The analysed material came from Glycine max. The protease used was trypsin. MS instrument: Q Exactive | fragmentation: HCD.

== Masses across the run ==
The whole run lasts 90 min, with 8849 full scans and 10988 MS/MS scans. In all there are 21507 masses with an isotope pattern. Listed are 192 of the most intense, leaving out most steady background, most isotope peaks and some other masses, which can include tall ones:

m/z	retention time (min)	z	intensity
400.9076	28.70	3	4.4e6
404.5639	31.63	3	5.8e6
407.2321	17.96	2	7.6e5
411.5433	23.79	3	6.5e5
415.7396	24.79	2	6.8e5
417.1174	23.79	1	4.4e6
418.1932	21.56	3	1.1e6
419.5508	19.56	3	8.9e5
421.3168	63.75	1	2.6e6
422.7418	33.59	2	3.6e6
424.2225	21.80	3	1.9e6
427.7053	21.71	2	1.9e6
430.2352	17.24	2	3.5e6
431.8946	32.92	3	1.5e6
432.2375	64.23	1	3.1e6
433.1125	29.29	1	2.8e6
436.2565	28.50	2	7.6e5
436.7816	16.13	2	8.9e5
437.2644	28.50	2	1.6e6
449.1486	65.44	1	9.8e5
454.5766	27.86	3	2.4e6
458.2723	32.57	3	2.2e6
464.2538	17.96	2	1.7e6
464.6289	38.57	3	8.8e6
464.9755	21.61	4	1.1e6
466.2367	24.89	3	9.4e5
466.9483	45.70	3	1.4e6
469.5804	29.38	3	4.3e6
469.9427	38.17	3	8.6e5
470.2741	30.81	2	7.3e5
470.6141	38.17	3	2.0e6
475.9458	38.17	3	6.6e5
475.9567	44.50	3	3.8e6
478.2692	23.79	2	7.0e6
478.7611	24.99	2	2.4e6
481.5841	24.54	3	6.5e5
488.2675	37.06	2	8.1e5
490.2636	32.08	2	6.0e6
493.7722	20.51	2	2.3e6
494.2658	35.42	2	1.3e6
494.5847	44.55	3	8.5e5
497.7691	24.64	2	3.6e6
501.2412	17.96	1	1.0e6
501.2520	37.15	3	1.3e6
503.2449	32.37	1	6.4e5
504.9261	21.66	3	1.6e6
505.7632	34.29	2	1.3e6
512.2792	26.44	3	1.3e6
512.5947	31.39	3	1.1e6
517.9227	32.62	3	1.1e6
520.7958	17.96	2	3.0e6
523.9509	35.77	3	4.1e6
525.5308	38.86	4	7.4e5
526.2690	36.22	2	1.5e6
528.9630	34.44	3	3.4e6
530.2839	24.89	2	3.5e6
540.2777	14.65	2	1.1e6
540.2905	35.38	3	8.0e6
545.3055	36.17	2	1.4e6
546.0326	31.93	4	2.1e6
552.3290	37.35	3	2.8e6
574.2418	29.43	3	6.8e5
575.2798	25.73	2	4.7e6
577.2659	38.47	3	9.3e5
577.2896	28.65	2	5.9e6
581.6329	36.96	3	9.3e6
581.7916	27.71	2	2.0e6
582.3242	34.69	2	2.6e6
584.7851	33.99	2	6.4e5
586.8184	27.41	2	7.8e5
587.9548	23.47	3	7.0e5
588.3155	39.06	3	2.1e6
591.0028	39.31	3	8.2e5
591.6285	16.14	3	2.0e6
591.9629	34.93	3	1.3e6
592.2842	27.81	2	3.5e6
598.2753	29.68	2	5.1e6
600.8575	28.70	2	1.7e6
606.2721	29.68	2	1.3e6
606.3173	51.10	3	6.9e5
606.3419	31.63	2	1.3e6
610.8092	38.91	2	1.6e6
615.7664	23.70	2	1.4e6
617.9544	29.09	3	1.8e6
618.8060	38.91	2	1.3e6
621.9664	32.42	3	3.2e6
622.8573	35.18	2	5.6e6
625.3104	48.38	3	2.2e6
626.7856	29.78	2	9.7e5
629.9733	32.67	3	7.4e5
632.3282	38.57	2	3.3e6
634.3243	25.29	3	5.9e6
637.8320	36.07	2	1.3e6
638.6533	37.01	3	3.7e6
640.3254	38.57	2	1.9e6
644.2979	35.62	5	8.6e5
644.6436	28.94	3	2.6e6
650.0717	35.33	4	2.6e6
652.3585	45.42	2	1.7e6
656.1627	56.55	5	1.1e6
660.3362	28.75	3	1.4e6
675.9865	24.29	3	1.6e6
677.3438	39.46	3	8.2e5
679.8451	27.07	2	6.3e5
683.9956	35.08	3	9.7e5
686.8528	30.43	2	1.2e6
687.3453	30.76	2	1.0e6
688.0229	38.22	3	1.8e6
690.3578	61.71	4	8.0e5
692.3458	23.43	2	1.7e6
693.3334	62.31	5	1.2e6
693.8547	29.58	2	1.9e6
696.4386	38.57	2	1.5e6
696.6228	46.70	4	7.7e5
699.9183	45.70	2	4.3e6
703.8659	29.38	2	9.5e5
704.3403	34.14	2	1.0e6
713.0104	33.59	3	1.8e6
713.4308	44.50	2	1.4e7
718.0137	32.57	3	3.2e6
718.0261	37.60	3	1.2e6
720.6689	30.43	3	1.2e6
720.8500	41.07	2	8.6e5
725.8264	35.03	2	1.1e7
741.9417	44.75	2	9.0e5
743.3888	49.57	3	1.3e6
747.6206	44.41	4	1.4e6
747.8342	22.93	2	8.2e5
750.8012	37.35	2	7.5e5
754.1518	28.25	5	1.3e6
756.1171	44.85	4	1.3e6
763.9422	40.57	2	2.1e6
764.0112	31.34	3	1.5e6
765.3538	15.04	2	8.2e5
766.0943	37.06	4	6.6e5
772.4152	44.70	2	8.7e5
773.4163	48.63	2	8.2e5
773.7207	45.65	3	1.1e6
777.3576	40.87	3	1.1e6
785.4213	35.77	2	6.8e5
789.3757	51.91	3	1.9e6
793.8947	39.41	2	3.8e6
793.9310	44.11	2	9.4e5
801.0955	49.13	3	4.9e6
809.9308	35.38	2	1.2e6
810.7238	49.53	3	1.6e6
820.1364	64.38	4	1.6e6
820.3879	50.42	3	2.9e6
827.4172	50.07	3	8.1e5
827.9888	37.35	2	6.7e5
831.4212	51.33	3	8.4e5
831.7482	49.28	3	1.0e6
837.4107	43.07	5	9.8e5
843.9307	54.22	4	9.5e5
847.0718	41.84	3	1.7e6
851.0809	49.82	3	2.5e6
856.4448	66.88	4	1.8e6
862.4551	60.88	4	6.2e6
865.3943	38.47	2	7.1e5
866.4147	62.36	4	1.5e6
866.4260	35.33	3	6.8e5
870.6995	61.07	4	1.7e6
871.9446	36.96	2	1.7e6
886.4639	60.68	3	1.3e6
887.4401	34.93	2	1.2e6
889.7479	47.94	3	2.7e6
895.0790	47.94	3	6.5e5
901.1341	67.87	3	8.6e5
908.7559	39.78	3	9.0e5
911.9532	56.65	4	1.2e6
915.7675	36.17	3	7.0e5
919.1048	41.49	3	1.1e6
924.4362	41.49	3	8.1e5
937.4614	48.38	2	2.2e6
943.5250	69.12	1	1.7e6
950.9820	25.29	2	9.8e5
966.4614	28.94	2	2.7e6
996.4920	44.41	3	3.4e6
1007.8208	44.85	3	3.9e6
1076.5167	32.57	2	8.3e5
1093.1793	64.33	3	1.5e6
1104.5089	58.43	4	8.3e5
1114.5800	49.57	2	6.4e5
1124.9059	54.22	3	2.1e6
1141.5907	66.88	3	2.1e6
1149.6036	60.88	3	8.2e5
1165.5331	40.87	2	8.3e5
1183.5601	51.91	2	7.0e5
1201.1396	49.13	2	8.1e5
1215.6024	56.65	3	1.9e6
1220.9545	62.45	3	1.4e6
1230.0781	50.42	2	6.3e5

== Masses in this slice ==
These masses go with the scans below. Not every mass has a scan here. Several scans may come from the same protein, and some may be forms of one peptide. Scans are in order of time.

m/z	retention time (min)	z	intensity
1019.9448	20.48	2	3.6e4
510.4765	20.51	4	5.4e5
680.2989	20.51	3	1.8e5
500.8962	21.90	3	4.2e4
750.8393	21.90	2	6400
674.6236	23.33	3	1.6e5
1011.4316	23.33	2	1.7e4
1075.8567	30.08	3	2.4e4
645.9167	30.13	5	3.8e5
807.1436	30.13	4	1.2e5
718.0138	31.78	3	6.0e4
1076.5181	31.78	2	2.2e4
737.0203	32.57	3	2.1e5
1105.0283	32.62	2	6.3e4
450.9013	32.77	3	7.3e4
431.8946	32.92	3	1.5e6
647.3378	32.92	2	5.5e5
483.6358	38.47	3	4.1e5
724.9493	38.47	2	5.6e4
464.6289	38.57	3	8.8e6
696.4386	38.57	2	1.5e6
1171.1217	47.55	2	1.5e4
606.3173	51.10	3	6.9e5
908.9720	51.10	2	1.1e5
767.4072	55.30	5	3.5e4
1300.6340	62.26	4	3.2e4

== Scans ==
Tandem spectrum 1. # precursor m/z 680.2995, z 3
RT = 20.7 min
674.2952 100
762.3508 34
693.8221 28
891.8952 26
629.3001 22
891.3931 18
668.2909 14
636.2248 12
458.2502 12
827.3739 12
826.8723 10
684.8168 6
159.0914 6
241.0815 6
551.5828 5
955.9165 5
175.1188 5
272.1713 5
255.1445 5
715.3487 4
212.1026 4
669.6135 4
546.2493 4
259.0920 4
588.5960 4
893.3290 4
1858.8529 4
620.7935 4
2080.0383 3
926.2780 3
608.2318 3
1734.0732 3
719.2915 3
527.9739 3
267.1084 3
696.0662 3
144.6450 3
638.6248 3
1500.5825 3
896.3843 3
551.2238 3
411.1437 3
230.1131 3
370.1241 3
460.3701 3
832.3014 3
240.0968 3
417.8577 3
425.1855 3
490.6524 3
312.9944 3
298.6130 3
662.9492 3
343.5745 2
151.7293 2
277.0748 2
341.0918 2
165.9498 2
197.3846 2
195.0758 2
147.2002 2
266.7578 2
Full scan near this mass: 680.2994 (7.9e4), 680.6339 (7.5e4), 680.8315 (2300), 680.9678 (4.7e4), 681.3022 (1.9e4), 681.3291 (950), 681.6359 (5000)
First choice: QEEEHEQREEQEWPR, probability 0.99
From: Beta-conglycinin alpha subunit 1 (CG-3, P0DO16)
Ions assigned:
m/z 159.09: immonium W
m/z 175.12: y1
m/z 230.11: a2
m/z 240.10: b2-H2O
m/z 241.08: b2-NH3
m/z 255.14: y2-NH3
m/z 259.09: internal-EE
m/z 267.11: internal-EH
m/z 272.17: y2
m/z 370.12: b3-NH3
m/z 458.25: y3
m/z 551.58: y12+++
m/z 620.79: y9-NH3++
m/z 629.30: y9++
m/z 636.22: b5-NH3
m/z 674.30: prec-H2O+++
m/z 684.82: y10-H2O++
m/z 693.82: y10++
m/z 715.35: y5
m/z 762.35: y11++
m/z 826.87: y12++
m/z 827.37: y6-NH3
m/z 891.39: y13++
m/z 891.90: y13++ isotope
m/z 893.33: b7-NH3
m/z 955.92: y14++

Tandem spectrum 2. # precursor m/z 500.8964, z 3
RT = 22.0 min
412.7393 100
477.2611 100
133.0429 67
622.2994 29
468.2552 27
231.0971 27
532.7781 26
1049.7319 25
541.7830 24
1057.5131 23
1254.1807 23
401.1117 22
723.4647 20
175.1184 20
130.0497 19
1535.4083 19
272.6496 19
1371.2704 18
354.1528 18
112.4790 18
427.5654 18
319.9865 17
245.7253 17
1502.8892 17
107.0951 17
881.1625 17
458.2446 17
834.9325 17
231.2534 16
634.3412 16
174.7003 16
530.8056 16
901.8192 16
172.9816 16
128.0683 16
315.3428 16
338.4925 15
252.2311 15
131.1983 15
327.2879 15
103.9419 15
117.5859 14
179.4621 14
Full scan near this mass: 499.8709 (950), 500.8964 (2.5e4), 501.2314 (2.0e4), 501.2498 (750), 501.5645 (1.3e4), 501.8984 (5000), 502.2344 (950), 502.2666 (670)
First choice: EEC[Carbamidomethyl]EEGEIPRPR, probability 0.85
From: Beta-conglycinin alpha subunit 1 (CG-3, P0DO16)
Ions assigned:
m/z 133.04: immonium C(cam)
m/z 175.12: y1
m/z 231.10: a2
m/z 401.11: b3-H2O
m/z 412.74: y7++
m/z 468.26: y8-H2O++
m/z 477.26: y8++
m/z 532.78: y9-H2O++
m/z 541.78: y9++

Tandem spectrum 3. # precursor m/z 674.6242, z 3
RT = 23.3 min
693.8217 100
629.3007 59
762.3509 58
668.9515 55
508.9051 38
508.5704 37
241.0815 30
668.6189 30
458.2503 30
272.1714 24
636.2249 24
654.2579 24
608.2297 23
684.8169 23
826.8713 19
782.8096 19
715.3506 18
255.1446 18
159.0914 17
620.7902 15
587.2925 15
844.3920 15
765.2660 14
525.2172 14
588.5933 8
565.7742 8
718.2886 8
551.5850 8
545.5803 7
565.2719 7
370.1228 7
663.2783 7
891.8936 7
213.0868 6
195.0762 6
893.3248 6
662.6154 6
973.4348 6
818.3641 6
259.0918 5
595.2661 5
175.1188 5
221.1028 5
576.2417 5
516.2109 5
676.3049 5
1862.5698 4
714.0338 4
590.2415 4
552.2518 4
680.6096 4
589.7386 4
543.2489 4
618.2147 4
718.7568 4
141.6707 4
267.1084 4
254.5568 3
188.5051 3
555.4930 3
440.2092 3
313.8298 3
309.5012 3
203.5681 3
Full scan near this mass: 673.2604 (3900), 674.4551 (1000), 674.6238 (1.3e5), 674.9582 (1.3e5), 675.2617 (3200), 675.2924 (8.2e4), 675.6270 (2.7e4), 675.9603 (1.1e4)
Against scan 1, this peptide measures about 17.03 Da lighter. Shared peaks include scan 1's y2, y3, y5, y9++, y10++, y11++, y12++ and y12+++.
First choice: [Gln->pyro-Glu]-QEEEHEQREEQEWPR, probability 0.99
From: Beta-conglycinin alpha subunit 1 (CG-3, P0DO16)
Ions assigned:
m/z 159.09: immonium W
m/z 175.12: y1
m/z 213.09: a2
m/z 241.08: b2
m/z 255.14: y2-NH3
m/z 259.09: internal-EE
m/z 267.11: internal-EH
m/z 272.17: y2
m/z 370.12: b3
m/z 458.25: y3
m/z 516.21: b8-H2O++
m/z 525.22: b8++
m/z 543.25: internal-EQRE
m/z 551.59: y12+++
m/z 565.27: y8++
m/z 565.77: y8++ isotope
m/z 587.29: y4
m/z 589.74: b9++
m/z 590.24: b9++ isotope
m/z 608.23: a5
m/z 618.21: b5-H2O
m/z 620.79: y9-NH3++
m/z 629.30: y9++
m/z 636.22: b5
m/z 654.26: b10++
m/z 668.62: prec-H2O+++
m/z 668.95: prec-NH3+++
m/z 684.82: y10-H2O++
m/z 693.82: y10++
m/z 715.35: y5
m/z 718.29: b11++
m/z 762.35: y11++
m/z 765.27: b6
m/z 782.81: b12++
m/z 818.36: y12-NH3++
m/z 826.87: y12++
m/z 844.39: y6
m/z 893.32: b7
m/z 973.43: y7

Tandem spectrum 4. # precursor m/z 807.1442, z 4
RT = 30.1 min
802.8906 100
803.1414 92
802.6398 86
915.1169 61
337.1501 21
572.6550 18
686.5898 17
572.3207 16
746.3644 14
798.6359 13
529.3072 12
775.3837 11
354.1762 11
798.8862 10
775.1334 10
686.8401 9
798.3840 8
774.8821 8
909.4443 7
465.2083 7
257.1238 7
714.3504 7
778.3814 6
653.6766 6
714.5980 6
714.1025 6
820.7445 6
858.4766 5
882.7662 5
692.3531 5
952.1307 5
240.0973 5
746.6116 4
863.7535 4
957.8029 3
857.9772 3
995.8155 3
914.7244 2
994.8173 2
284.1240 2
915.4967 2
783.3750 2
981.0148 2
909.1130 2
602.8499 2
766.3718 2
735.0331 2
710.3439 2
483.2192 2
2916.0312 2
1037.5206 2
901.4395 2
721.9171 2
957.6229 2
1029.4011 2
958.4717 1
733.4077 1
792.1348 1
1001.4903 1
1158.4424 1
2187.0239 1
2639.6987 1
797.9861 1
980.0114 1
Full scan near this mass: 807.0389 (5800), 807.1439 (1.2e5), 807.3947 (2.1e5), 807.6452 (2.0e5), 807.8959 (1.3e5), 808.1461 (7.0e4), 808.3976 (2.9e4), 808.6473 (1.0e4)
First choice: EPQQPGEKEEDEDEQPRPIPFPRPQPR, probability 0.90
From: Beta-conglycinin alpha subunit 1 (CG-3, P0DO16)
Ions assigned:
m/z 257.12: internal-QQ
m/z 284.12: internal-PGE
m/z 337.15: b3-H2O
m/z 354.18: internal-PQQ
m/z 465.21: b4-H2O
m/z 483.22: b4
m/z 529.31: y13+++
m/z 572.32: y14+++
m/z 572.66: y14+++ isotope
m/z 602.85: y10++
m/z 653.68: y16+++
m/z 733.41: y6-NH3
m/z 735.03: y18+++
m/z 774.88: y26++++
m/z 775.13: y26++++ isotope
m/z 775.38: y26++++ 2nd isotope
m/z 802.64: prec-H2O++++
m/z 802.89: prec-NH3++++
m/z 803.14: prec-NH3++++ isotope
m/z 820.74: y20+++
m/z 857.98: y14++
m/z 858.48: y14++ isotope
m/z 863.75: y21+++
m/z 882.77: y22+++
m/z 915.12: y23+++
m/z 915.50: y15++
m/z 957.80: y24+++
m/z 980.01: y16++
m/z 1037.52: y17++

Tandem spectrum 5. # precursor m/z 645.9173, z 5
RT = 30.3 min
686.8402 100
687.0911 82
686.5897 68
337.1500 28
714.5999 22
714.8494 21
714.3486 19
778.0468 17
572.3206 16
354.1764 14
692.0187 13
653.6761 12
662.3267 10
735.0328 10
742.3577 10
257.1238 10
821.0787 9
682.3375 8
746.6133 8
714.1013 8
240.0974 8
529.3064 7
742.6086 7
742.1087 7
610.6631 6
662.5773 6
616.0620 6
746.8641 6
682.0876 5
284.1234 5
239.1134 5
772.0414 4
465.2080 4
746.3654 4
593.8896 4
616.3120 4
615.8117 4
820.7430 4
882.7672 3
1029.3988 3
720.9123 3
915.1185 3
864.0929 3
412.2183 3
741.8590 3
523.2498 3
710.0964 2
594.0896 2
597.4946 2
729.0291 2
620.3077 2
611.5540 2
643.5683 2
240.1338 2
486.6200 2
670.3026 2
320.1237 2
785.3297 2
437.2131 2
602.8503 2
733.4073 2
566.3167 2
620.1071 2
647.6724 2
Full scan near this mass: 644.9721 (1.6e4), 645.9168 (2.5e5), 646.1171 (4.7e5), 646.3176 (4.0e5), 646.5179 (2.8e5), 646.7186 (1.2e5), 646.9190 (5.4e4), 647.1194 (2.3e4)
The same neutral mass as scan 4, at another charge and at about the same time. Shared peaks include scan 4's y10++, y13+++, y14+++, y16+++, y18+++, y20+++, y22+++ and y23+++.
First choice: EPQQPGEKEEDEDEQPRPIPFPRPQPR, probability 0.90
From: Beta-conglycinin alpha subunit 1 (CG-3, P0DO16)
Ions assigned:
m/z 284.12: internal-PGE
m/z 337.15: b3-H2O
m/z 354.18: internal-PQQ
m/z 412.22: internal-PGEK
m/z 465.21: b4-H2O
m/z 486.62: y12+++
m/z 529.31: y13+++
m/z 572.32: y14+++
m/z 602.85: y10++
m/z 610.66: y15+++
m/z 620.11: y26^5
m/z 620.31: y26^5 isotope
m/z 653.68: y16+++
m/z 670.30: internal-PGEKEE
m/z 692.02: y17+++
m/z 720.91: y12-NH3++
m/z 733.41: y6-NH3
m/z 735.03: y18+++
m/z 778.05: y19+++
m/z 820.74: y20+++
m/z 821.08: y20+++ isotope
m/z 882.77: y22+++
m/z 915.12: y23+++

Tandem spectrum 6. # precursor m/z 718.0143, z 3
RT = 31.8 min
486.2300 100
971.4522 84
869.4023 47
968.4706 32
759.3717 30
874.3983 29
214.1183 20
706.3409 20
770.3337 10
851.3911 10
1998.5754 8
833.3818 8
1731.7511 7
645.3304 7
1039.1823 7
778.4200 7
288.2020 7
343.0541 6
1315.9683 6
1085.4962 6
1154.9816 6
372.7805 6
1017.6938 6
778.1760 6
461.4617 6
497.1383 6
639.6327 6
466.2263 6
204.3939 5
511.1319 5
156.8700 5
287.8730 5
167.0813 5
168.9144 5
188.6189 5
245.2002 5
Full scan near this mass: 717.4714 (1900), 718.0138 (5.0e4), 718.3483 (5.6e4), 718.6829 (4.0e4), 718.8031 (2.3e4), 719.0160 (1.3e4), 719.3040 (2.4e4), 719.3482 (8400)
First choice: VPSGTTYYVVNPDNNENLR, probability 0.99
From: Beta-conglycinin alpha subunit 1 (CG-3, P0DO16)
Ions assigned:
m/z 214.12: internal-VN
m/z 288.20: y2
m/z 486.23: y8++
m/z 645.33: y5
m/z 706.34: b7
m/z 759.37: y6
m/z 851.39: b8-H2O
m/z 869.40: b8
m/z 874.40: y7
m/z 968.47: b9
m/z 971.45: y8
m/z 1085.50: y9

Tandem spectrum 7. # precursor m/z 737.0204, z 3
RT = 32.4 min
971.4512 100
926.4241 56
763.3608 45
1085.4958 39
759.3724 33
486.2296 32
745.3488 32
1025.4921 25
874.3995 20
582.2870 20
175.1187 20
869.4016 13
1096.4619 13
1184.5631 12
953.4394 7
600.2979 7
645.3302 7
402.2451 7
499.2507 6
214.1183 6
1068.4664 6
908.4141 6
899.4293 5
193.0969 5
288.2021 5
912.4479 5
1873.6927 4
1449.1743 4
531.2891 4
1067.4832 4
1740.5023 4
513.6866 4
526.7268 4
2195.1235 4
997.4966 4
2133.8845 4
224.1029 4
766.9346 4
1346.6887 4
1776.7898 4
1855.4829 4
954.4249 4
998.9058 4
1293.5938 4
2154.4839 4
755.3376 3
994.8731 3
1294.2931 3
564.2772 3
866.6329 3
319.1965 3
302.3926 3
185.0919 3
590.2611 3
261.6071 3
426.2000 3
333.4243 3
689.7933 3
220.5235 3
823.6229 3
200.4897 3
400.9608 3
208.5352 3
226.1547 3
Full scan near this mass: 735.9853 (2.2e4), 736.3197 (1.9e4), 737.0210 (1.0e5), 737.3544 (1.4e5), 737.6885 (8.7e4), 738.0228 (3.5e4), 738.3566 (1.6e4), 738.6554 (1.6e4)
Relative to scan 6, the neutral mass is about 57.02 Da heavier. The peaks in common include scan 6's y2, y5, y6, y7, y8, y8++ and y9. Moved by the same mass: that scan's b7 to 763.36, b8 to 926.42, b9 to 1025.49.
First choice: [Carbamidomethyl]-VPSGTTYYVVNPDNNENLR, probability 0.75
From: Beta-conglycinin alpha subunit 1 (CG-3, P0DO16), if the peptide is right
Ions assigned:
m/z 175.12: y1
m/z 185.09: internal-PS
m/z 214.12: internal-VN
m/z 226.15: a2
m/z 288.20: y2
m/z 402.25: y3
m/z 426.20: internal-YYV
m/z 486.23: y8++
m/z 499.25: b5
m/z 531.29: y4
m/z 582.29: b6-H2O
m/z 600.30: b6
m/z 645.33: y5
m/z 745.35: b7-H2O
m/z 759.37: y6
m/z 763.36: b7
m/z 874.40: y7
m/z 908.41: b8-H2O
m/z 926.42: b8
m/z 953.44: y8-H2O
m/z 954.42: y8-NH3
m/z 971.45: y8
m/z 997.50: a9
m/z 1025.49: b9
m/z 1067.48: y9-H2O
m/z 1068.47: y9-NH3
m/z 1085.50: y9
m/z 1184.56: y10

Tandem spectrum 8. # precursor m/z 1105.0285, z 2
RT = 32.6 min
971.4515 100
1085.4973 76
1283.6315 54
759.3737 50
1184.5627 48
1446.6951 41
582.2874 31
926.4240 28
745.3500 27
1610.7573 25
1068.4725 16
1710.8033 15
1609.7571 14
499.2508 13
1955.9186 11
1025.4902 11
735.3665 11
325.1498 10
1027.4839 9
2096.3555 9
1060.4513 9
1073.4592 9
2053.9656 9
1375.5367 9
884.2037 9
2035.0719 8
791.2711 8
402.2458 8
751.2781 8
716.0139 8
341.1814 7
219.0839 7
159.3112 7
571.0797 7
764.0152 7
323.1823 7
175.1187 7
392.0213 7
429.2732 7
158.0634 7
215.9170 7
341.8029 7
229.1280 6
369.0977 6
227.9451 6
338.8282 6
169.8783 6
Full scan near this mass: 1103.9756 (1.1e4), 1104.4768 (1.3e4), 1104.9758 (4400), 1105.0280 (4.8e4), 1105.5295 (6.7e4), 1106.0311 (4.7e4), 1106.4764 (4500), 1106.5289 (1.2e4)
Relative to scan 6, this peptide measures about 57.02 Da heavier. Recurring here: scan 6's y6, y8 and y9. Shifted by that mass: scan 6's b8 to 926.42, b9 to 1025.49.
First choice: [Carbamidomethyl]-VPSGTTYYVVNPDNNENLR, probability 0.70
From: Beta-conglycinin alpha subunit 1 (CG-3, P0DO16), if the peptide is right
Ions assigned:
m/z 175.12: y1
m/z 341.18: b3
m/z 402.25: y3
m/z 499.25: b5
m/z 582.29: b6-H2O
m/z 745.35: b7-H2O
m/z 759.37: y6
m/z 926.42: b8
m/z 971.45: y8
m/z 1025.49: b9
m/z 1068.47: y9-NH3
m/z 1085.50: y9
m/z 1184.56: y10
m/z 1283.63: y11
m/z 1446.70: y12
m/z 1609.76: y13
m/z 1610.76: y13 isotope
m/z 1710.80: y14
m/z 1955.92: y17

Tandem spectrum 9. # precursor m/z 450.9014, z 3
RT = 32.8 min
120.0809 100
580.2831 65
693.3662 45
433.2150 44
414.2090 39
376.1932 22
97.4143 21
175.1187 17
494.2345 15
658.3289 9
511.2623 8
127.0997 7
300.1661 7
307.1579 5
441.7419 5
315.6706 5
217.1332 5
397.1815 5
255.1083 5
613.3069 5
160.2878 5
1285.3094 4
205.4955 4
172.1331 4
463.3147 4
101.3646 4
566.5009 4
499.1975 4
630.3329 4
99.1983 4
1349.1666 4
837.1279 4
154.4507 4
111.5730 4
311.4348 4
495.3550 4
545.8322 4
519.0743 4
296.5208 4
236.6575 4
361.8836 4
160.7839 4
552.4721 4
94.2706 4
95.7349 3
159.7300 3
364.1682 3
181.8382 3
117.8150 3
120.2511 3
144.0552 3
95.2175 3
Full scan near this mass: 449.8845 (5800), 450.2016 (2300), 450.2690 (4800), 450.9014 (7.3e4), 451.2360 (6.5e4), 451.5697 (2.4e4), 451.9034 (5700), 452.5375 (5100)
First choice: [Carbamidomethyl]-NKNPFLFGSNR, probability 0.50; or NK[Carbamidomethyl]NPFLFGSNR, probability 0.20
Same sequence; the site is what is uncertain.
From: Beta-conglycinin alpha subunit 1 (CG-3, P0DO16), if the peptide is right
Ions assigned, assuming the first:
m/z 120.08: immonium F
m/z 175.12: y1
m/z 300.17: b2
m/z 376.19: y3
m/z 397.18: b3-NH3
m/z 414.21: b3
m/z 433.22: y4
m/z 494.23: b4-NH3
m/z 511.26: b4
m/z 580.28: y5
m/z 630.33: a5
m/z 658.33: b5
m/z 693.37: y6

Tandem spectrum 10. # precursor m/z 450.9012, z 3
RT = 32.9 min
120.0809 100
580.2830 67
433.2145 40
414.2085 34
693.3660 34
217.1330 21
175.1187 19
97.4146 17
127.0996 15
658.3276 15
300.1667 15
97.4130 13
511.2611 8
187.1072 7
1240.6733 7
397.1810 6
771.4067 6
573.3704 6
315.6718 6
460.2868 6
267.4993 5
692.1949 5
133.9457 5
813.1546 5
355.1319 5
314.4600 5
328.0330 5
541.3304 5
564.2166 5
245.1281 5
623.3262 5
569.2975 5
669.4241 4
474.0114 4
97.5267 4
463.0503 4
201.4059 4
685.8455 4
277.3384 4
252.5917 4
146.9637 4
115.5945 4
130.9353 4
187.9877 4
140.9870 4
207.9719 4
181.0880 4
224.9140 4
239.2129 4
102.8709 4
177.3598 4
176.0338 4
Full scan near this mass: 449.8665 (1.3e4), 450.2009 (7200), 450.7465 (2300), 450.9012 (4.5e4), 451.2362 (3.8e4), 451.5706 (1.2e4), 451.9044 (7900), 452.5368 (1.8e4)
First choice: NK[Carbamidomethyl]NPFLFGSNR, probability 0.40; or [Carbamidomethyl]-NKNPFLFGSNR, probability 0.35
Same sequence; the site is what is uncertain.
From: Beta-conglycinin alpha subunit 1 (CG-3, P0DO16), if the peptide is right
Ions assigned, assuming the first:
m/z 120.08: immonium F
m/z 175.12: y1
m/z 217.13: internal-PF-CO
m/z 245.13: internal-PF
m/z 300.17: b2
m/z 397.18: b3-NH3
m/z 414.21: b3
m/z 433.21: y4
m/z 511.26: b4
m/z 580.28: y5
m/z 658.33: b5
m/z 693.37: y6
m/z 771.41: b6

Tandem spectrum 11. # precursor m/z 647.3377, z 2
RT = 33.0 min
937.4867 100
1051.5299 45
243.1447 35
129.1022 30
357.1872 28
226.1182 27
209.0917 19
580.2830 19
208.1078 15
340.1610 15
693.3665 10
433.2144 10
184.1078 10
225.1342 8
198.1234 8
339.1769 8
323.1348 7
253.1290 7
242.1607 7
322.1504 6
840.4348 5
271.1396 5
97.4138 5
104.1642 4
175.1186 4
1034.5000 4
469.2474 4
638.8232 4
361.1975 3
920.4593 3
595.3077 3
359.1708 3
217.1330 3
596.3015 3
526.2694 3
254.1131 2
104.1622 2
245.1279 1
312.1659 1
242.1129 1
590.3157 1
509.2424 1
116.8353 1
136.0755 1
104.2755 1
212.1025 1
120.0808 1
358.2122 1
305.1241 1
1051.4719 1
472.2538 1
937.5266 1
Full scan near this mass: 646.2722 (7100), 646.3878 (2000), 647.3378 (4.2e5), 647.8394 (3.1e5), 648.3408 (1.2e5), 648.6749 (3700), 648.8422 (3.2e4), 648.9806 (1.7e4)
First choice: NKNPFLFGSNR, probability 0.99
From: Beta-conglycinin alpha subunit 1 (CG-3, P0DO16)
Ions assigned:
m/z 120.08: immonium F
m/z 175.12: y1
m/z 184.11: internal-NP-CO
m/z 212.10: internal-NP
m/z 217.13: internal-PF-CO
m/z 225.13: b2-H2O
m/z 226.12: b2-NH3
m/z 243.14: b2
m/z 245.13: internal-PF
m/z 339.18: b3-H2O
m/z 340.16: b3-NH3
m/z 357.19: b3
m/z 358.21: internal-PFL
m/z 359.17: y3-NH3
m/z 433.21: y4
m/z 469.25: y8++
m/z 472.25: internal-NPFL
m/z 526.27: y9++
m/z 580.28: y5
m/z 590.32: y10++
m/z 638.82: prec-NH3++
m/z 693.37: y6
m/z 840.43: y7
m/z 920.46: y8-NH3
m/z 937.49: y8
m/z 1034.50: y9-NH3
m/z 1051.53: y9

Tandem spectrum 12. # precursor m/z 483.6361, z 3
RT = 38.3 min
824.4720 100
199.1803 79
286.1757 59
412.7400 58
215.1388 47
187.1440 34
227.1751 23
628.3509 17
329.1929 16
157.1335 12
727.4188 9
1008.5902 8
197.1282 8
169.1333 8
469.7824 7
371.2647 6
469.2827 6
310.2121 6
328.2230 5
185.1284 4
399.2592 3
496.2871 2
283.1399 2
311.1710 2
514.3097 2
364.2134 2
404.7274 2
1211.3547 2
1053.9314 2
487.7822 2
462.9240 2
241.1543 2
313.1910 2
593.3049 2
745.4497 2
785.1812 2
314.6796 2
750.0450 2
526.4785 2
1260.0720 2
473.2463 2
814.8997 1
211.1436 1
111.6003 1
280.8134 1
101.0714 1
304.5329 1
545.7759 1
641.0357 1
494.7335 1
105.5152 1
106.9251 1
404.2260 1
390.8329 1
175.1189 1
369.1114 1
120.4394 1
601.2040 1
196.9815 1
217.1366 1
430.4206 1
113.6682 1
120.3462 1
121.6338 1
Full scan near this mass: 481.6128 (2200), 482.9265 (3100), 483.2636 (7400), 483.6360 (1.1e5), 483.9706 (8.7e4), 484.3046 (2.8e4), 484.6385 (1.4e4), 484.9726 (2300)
First choice: LITLAIPVNK[Carbamidomethyl]PGR, probability 0.90
From: Beta-conglycinin alpha subunit 1 (CG-3, P0DO16)
Ions assigned:
m/z 157.13: internal-LA-CO
m/z 169.13: internal-PV-CO
m/z 175.12: y1
m/z 185.13: internal-LA
m/z 187.14: internal-IT-CO
m/z 197.13: internal-PV
m/z 199.18: a2
m/z 211.14: internal-IP
m/z 215.14: internal-IT
m/z 227.18: b2
m/z 286.18: internal-TLA
m/z 310.21: b3-H2O
m/z 311.17: internal-PVN
m/z 314.68: y5++
m/z 328.22: b3
m/z 329.19: y3
m/z 364.21: y6++
m/z 399.26: internal-ITLA
m/z 404.23: y7-NH3++
m/z 412.74: y7++
m/z 469.28: y8++
m/z 496.29: y9-NH3++
m/z 514.31: y4
m/z 628.35: y5
m/z 727.42: y6
m/z 824.47: y7
m/z 1008.59: y9

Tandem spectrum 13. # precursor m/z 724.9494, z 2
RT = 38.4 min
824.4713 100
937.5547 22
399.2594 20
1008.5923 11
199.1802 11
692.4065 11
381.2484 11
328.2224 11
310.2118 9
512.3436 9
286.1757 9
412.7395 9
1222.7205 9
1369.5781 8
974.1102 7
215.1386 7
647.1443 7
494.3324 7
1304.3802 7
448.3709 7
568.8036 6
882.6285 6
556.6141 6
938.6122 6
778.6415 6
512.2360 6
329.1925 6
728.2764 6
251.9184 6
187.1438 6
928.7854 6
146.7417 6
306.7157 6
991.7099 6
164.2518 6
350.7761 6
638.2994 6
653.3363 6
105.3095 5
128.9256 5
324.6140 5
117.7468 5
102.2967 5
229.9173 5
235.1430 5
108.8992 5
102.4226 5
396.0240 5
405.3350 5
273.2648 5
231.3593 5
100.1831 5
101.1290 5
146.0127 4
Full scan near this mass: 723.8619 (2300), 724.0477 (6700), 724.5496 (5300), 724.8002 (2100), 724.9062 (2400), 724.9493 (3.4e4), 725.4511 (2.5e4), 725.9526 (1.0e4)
The same neutral mass as scan 12, at another charge and at about the same time. Shared peaks include scan 12's b3, y3, y7, y7++ and y9.
First choice: LITLAIPVNK[Carbamidomethyl]PGR, probability 0.70
From: Beta-conglycinin alpha subunit 1 (CG-3, P0DO16), if the peptide is right
Ions assigned:
m/z 187.14: internal-IT-CO
m/z 199.18: a2
m/z 215.14: internal-IT
m/z 286.18: internal-TLA
m/z 310.21: b3-H2O
m/z 328.22: b3
m/z 329.19: y3
m/z 381.25: internal-AIPV
m/z 399.26: internal-ITLA
m/z 412.74: y7++
m/z 494.33: b5-H2O
m/z 512.34: b5
m/z 824.47: y7
m/z 937.55: y8
m/z 1008.59: y9
m/z 1222.72: y11

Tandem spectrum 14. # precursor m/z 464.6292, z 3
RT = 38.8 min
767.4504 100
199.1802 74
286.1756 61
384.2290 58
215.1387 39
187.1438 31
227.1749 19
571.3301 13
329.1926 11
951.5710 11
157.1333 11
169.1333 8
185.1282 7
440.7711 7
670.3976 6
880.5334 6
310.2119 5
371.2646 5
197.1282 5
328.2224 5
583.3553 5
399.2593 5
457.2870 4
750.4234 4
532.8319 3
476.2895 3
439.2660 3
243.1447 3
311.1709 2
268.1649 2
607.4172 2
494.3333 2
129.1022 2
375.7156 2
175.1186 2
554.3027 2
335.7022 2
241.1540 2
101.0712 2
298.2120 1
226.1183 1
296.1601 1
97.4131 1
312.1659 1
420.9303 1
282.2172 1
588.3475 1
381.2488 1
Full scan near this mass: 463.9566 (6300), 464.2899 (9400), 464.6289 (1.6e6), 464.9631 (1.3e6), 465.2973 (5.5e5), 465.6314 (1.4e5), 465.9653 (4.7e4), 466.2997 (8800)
Relative to scan 12, the neutral mass is about 57.02 Da lighter. Shared peaks include scan 12's b2, b3, y1 and y3. Shifted by that mass, divided by the ion's charge: that scan's y4 to 457.29, y5 to 571.33, y6 to 670.40, y6++ to 335.70, y7 to 767.45.
First choice: LITLAIPVNKPGR, probability 0.99
From: Beta-conglycinin alpha subunit 1 (CG-3, P0DO16)
Ions assigned:
m/z 157.13: internal-LA-CO
m/z 169.13: internal-PV-CO
m/z 175.12: y1
m/z 185.13: internal-LA
m/z 187.14: internal-IT-CO
m/z 197.13: internal-PV
m/z 199.18: a2
m/z 215.14: internal-IT
m/z 227.17: b2
m/z 243.14: internal-NK
m/z 268.16: internal-TLA-H2O
m/z 286.18: internal-TLA
m/z 298.21: internal-LAI
m/z 310.21: b3-H2O
m/z 311.17: internal-PVN
m/z 312.17: y3-NH3
m/z 328.22: b3
m/z 329.19: y3
m/z 335.70: y6++
m/z 375.72: y7-NH3++
m/z 381.25: internal-AIPV
m/z 384.23: y7++
m/z 399.26: internal-ITLA
m/z 439.27: internal-PVNK
m/z 440.77: y8++
m/z 457.29: y4
m/z 476.29: y9++
m/z 494.33: b5-H2O
m/z 532.83: y10++
m/z 554.30: y5-NH3
m/z 571.33: y5
m/z 583.36: y11++
m/z 607.42: b6-H2O
m/z 670.40: y6
m/z 750.42: y7-NH3
m/z 767.45: y7
m/z 880.53: y8
m/z 951.57: y9

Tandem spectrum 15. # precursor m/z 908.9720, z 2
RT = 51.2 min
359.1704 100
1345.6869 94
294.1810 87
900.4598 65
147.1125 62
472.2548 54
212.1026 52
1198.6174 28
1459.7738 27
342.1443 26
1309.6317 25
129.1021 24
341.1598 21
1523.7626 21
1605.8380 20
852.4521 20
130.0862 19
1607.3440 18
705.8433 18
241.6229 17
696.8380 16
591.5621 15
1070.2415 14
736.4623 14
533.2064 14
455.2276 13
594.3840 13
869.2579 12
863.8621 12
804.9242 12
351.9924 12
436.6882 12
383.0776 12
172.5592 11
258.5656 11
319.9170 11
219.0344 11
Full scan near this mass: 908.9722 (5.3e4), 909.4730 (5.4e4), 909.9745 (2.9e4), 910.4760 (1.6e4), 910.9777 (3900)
First choice: NPFLFGSNRFETLFK, probability 0.99
From: Beta-conglycinin alpha subunit 1 (CG-3, P0DO16)
Ions assigned:
m/z 129.10: y1-H2O
m/z 130.09: y1-NH3
m/z 147.11: y1
m/z 212.10: b2
m/z 294.18: y2
m/z 341.16: b3-H2O
m/z 342.14: b3-NH3
m/z 359.17: b3
m/z 455.23: b4-NH3
m/z 472.25: b4
m/z 696.84: b12-H2O++
m/z 705.84: b12++
m/z 900.46: prec-NH3++
m/z 1198.62: y10
m/z 1309.63: b11
m/z 1345.69: y11
m/z 1523.76: b13
m/z 1605.84: y13

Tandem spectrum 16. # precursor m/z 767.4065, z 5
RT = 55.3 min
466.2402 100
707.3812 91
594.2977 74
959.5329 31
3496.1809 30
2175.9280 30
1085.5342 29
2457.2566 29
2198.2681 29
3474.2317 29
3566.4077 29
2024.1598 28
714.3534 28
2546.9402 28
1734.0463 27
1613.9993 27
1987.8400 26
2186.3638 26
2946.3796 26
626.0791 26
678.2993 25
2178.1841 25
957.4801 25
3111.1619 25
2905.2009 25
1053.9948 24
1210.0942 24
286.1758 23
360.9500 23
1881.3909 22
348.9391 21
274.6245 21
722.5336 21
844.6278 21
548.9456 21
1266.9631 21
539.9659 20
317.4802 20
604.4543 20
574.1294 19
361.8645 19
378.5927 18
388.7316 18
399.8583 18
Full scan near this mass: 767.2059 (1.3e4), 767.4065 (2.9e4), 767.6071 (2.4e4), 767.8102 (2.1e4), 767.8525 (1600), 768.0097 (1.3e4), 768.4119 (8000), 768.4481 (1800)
First choice: LITLAIPVNKPGRFESFFLSSTEAQQSYLQGFSR picked at isotope +1, probability 0.55
From: Beta-conglycinin alpha subunit 1 (CG-3, P0DO16), if the peptide is right
Ions assigned:
m/z 286.18: internal-TLA
m/z 466.24: y4
m/z 594.30: y5
m/z 707.38: y6
m/z 957.48: y8
m/z 1085.53: y9

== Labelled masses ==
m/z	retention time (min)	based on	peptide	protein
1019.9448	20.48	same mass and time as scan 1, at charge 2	QEEEHEQREEQEWPR	CG-3
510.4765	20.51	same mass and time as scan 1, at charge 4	QEEEHEQREEQEWPR	CG-3
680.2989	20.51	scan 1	QEEEHEQREEQEWPR	CG-3
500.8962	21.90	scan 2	EEC[Carbamidomethyl]EEGEIPRPR	CG-3
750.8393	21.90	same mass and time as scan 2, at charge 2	EEC[Carbamidomethyl]EEGEIPRPR	CG-3
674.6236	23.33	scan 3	[Gln->pyro-Glu]-QEEEHEQREEQEWPR	CG-3
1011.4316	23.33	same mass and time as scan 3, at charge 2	[Gln->pyro-Glu]-QEEEHEQREEQEWPR	CG-3
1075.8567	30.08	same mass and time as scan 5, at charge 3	EPQQPGEKEEDEDEQPRPIPFPRPQPR	CG-3
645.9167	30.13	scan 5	EPQQPGEKEEDEDEQPRPIPFPRPQPR	CG-3
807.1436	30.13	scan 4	EPQQPGEKEEDEDEQPRPIPFPRPQPR	CG-3
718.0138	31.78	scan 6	VPSGTTYYVVNPDNNENLR	CG-3
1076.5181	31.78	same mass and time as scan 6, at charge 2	VPSGTTYYVVNPDNNENLR	CG-3
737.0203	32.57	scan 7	[Carbamidomethyl]-VPSGTTYYVVNPDNNENLR (uncertain)	CG-3, if the peptide is right
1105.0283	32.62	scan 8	[Carbamidomethyl]-VPSGTTYYVVNPDNNENLR (uncertain)	CG-3, if the peptide is right
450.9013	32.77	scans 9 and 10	[Carbamidomethyl]-NKNPFLFGSNR (uncertain)	CG-3, if the peptide is right
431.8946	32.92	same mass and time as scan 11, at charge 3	NKNPFLFGSNR	CG-3
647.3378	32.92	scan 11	NKNPFLFGSNR	CG-3
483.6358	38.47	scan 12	LITLAIPVNK[Carbamidomethyl]PGR	CG-3
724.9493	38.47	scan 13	LITLAIPVNK[Carbamidomethyl]PGR (uncertain)	CG-3, if the peptide is right
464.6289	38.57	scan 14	LITLAIPVNKPGR	CG-3
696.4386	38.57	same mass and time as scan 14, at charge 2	LITLAIPVNKPGR	CG-3
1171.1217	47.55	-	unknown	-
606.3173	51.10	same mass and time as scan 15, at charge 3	NPFLFGSNRFETLFK	CG-3
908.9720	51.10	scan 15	NPFLFGSNRFETLFK	CG-3
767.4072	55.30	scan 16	LITLAIPVNKPGRFESFFLSSTEAQQSYLQGFSR picked at isotope +1 (uncertain)	CG-3, if the peptide is right
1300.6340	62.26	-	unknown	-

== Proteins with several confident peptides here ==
- Scans 1, 2, 3, 4, 5, 6, 11, 12, 14 and 15: 7 peptides of Beta-conglycinin alpha subunit 1 (CG-3, P0DO16). These scans cover residues 66-77, 86-127, 192-208 and 287-318 of its 605 residues. Scans 7, 8, 9, 10, 13 and 16 may belong here too.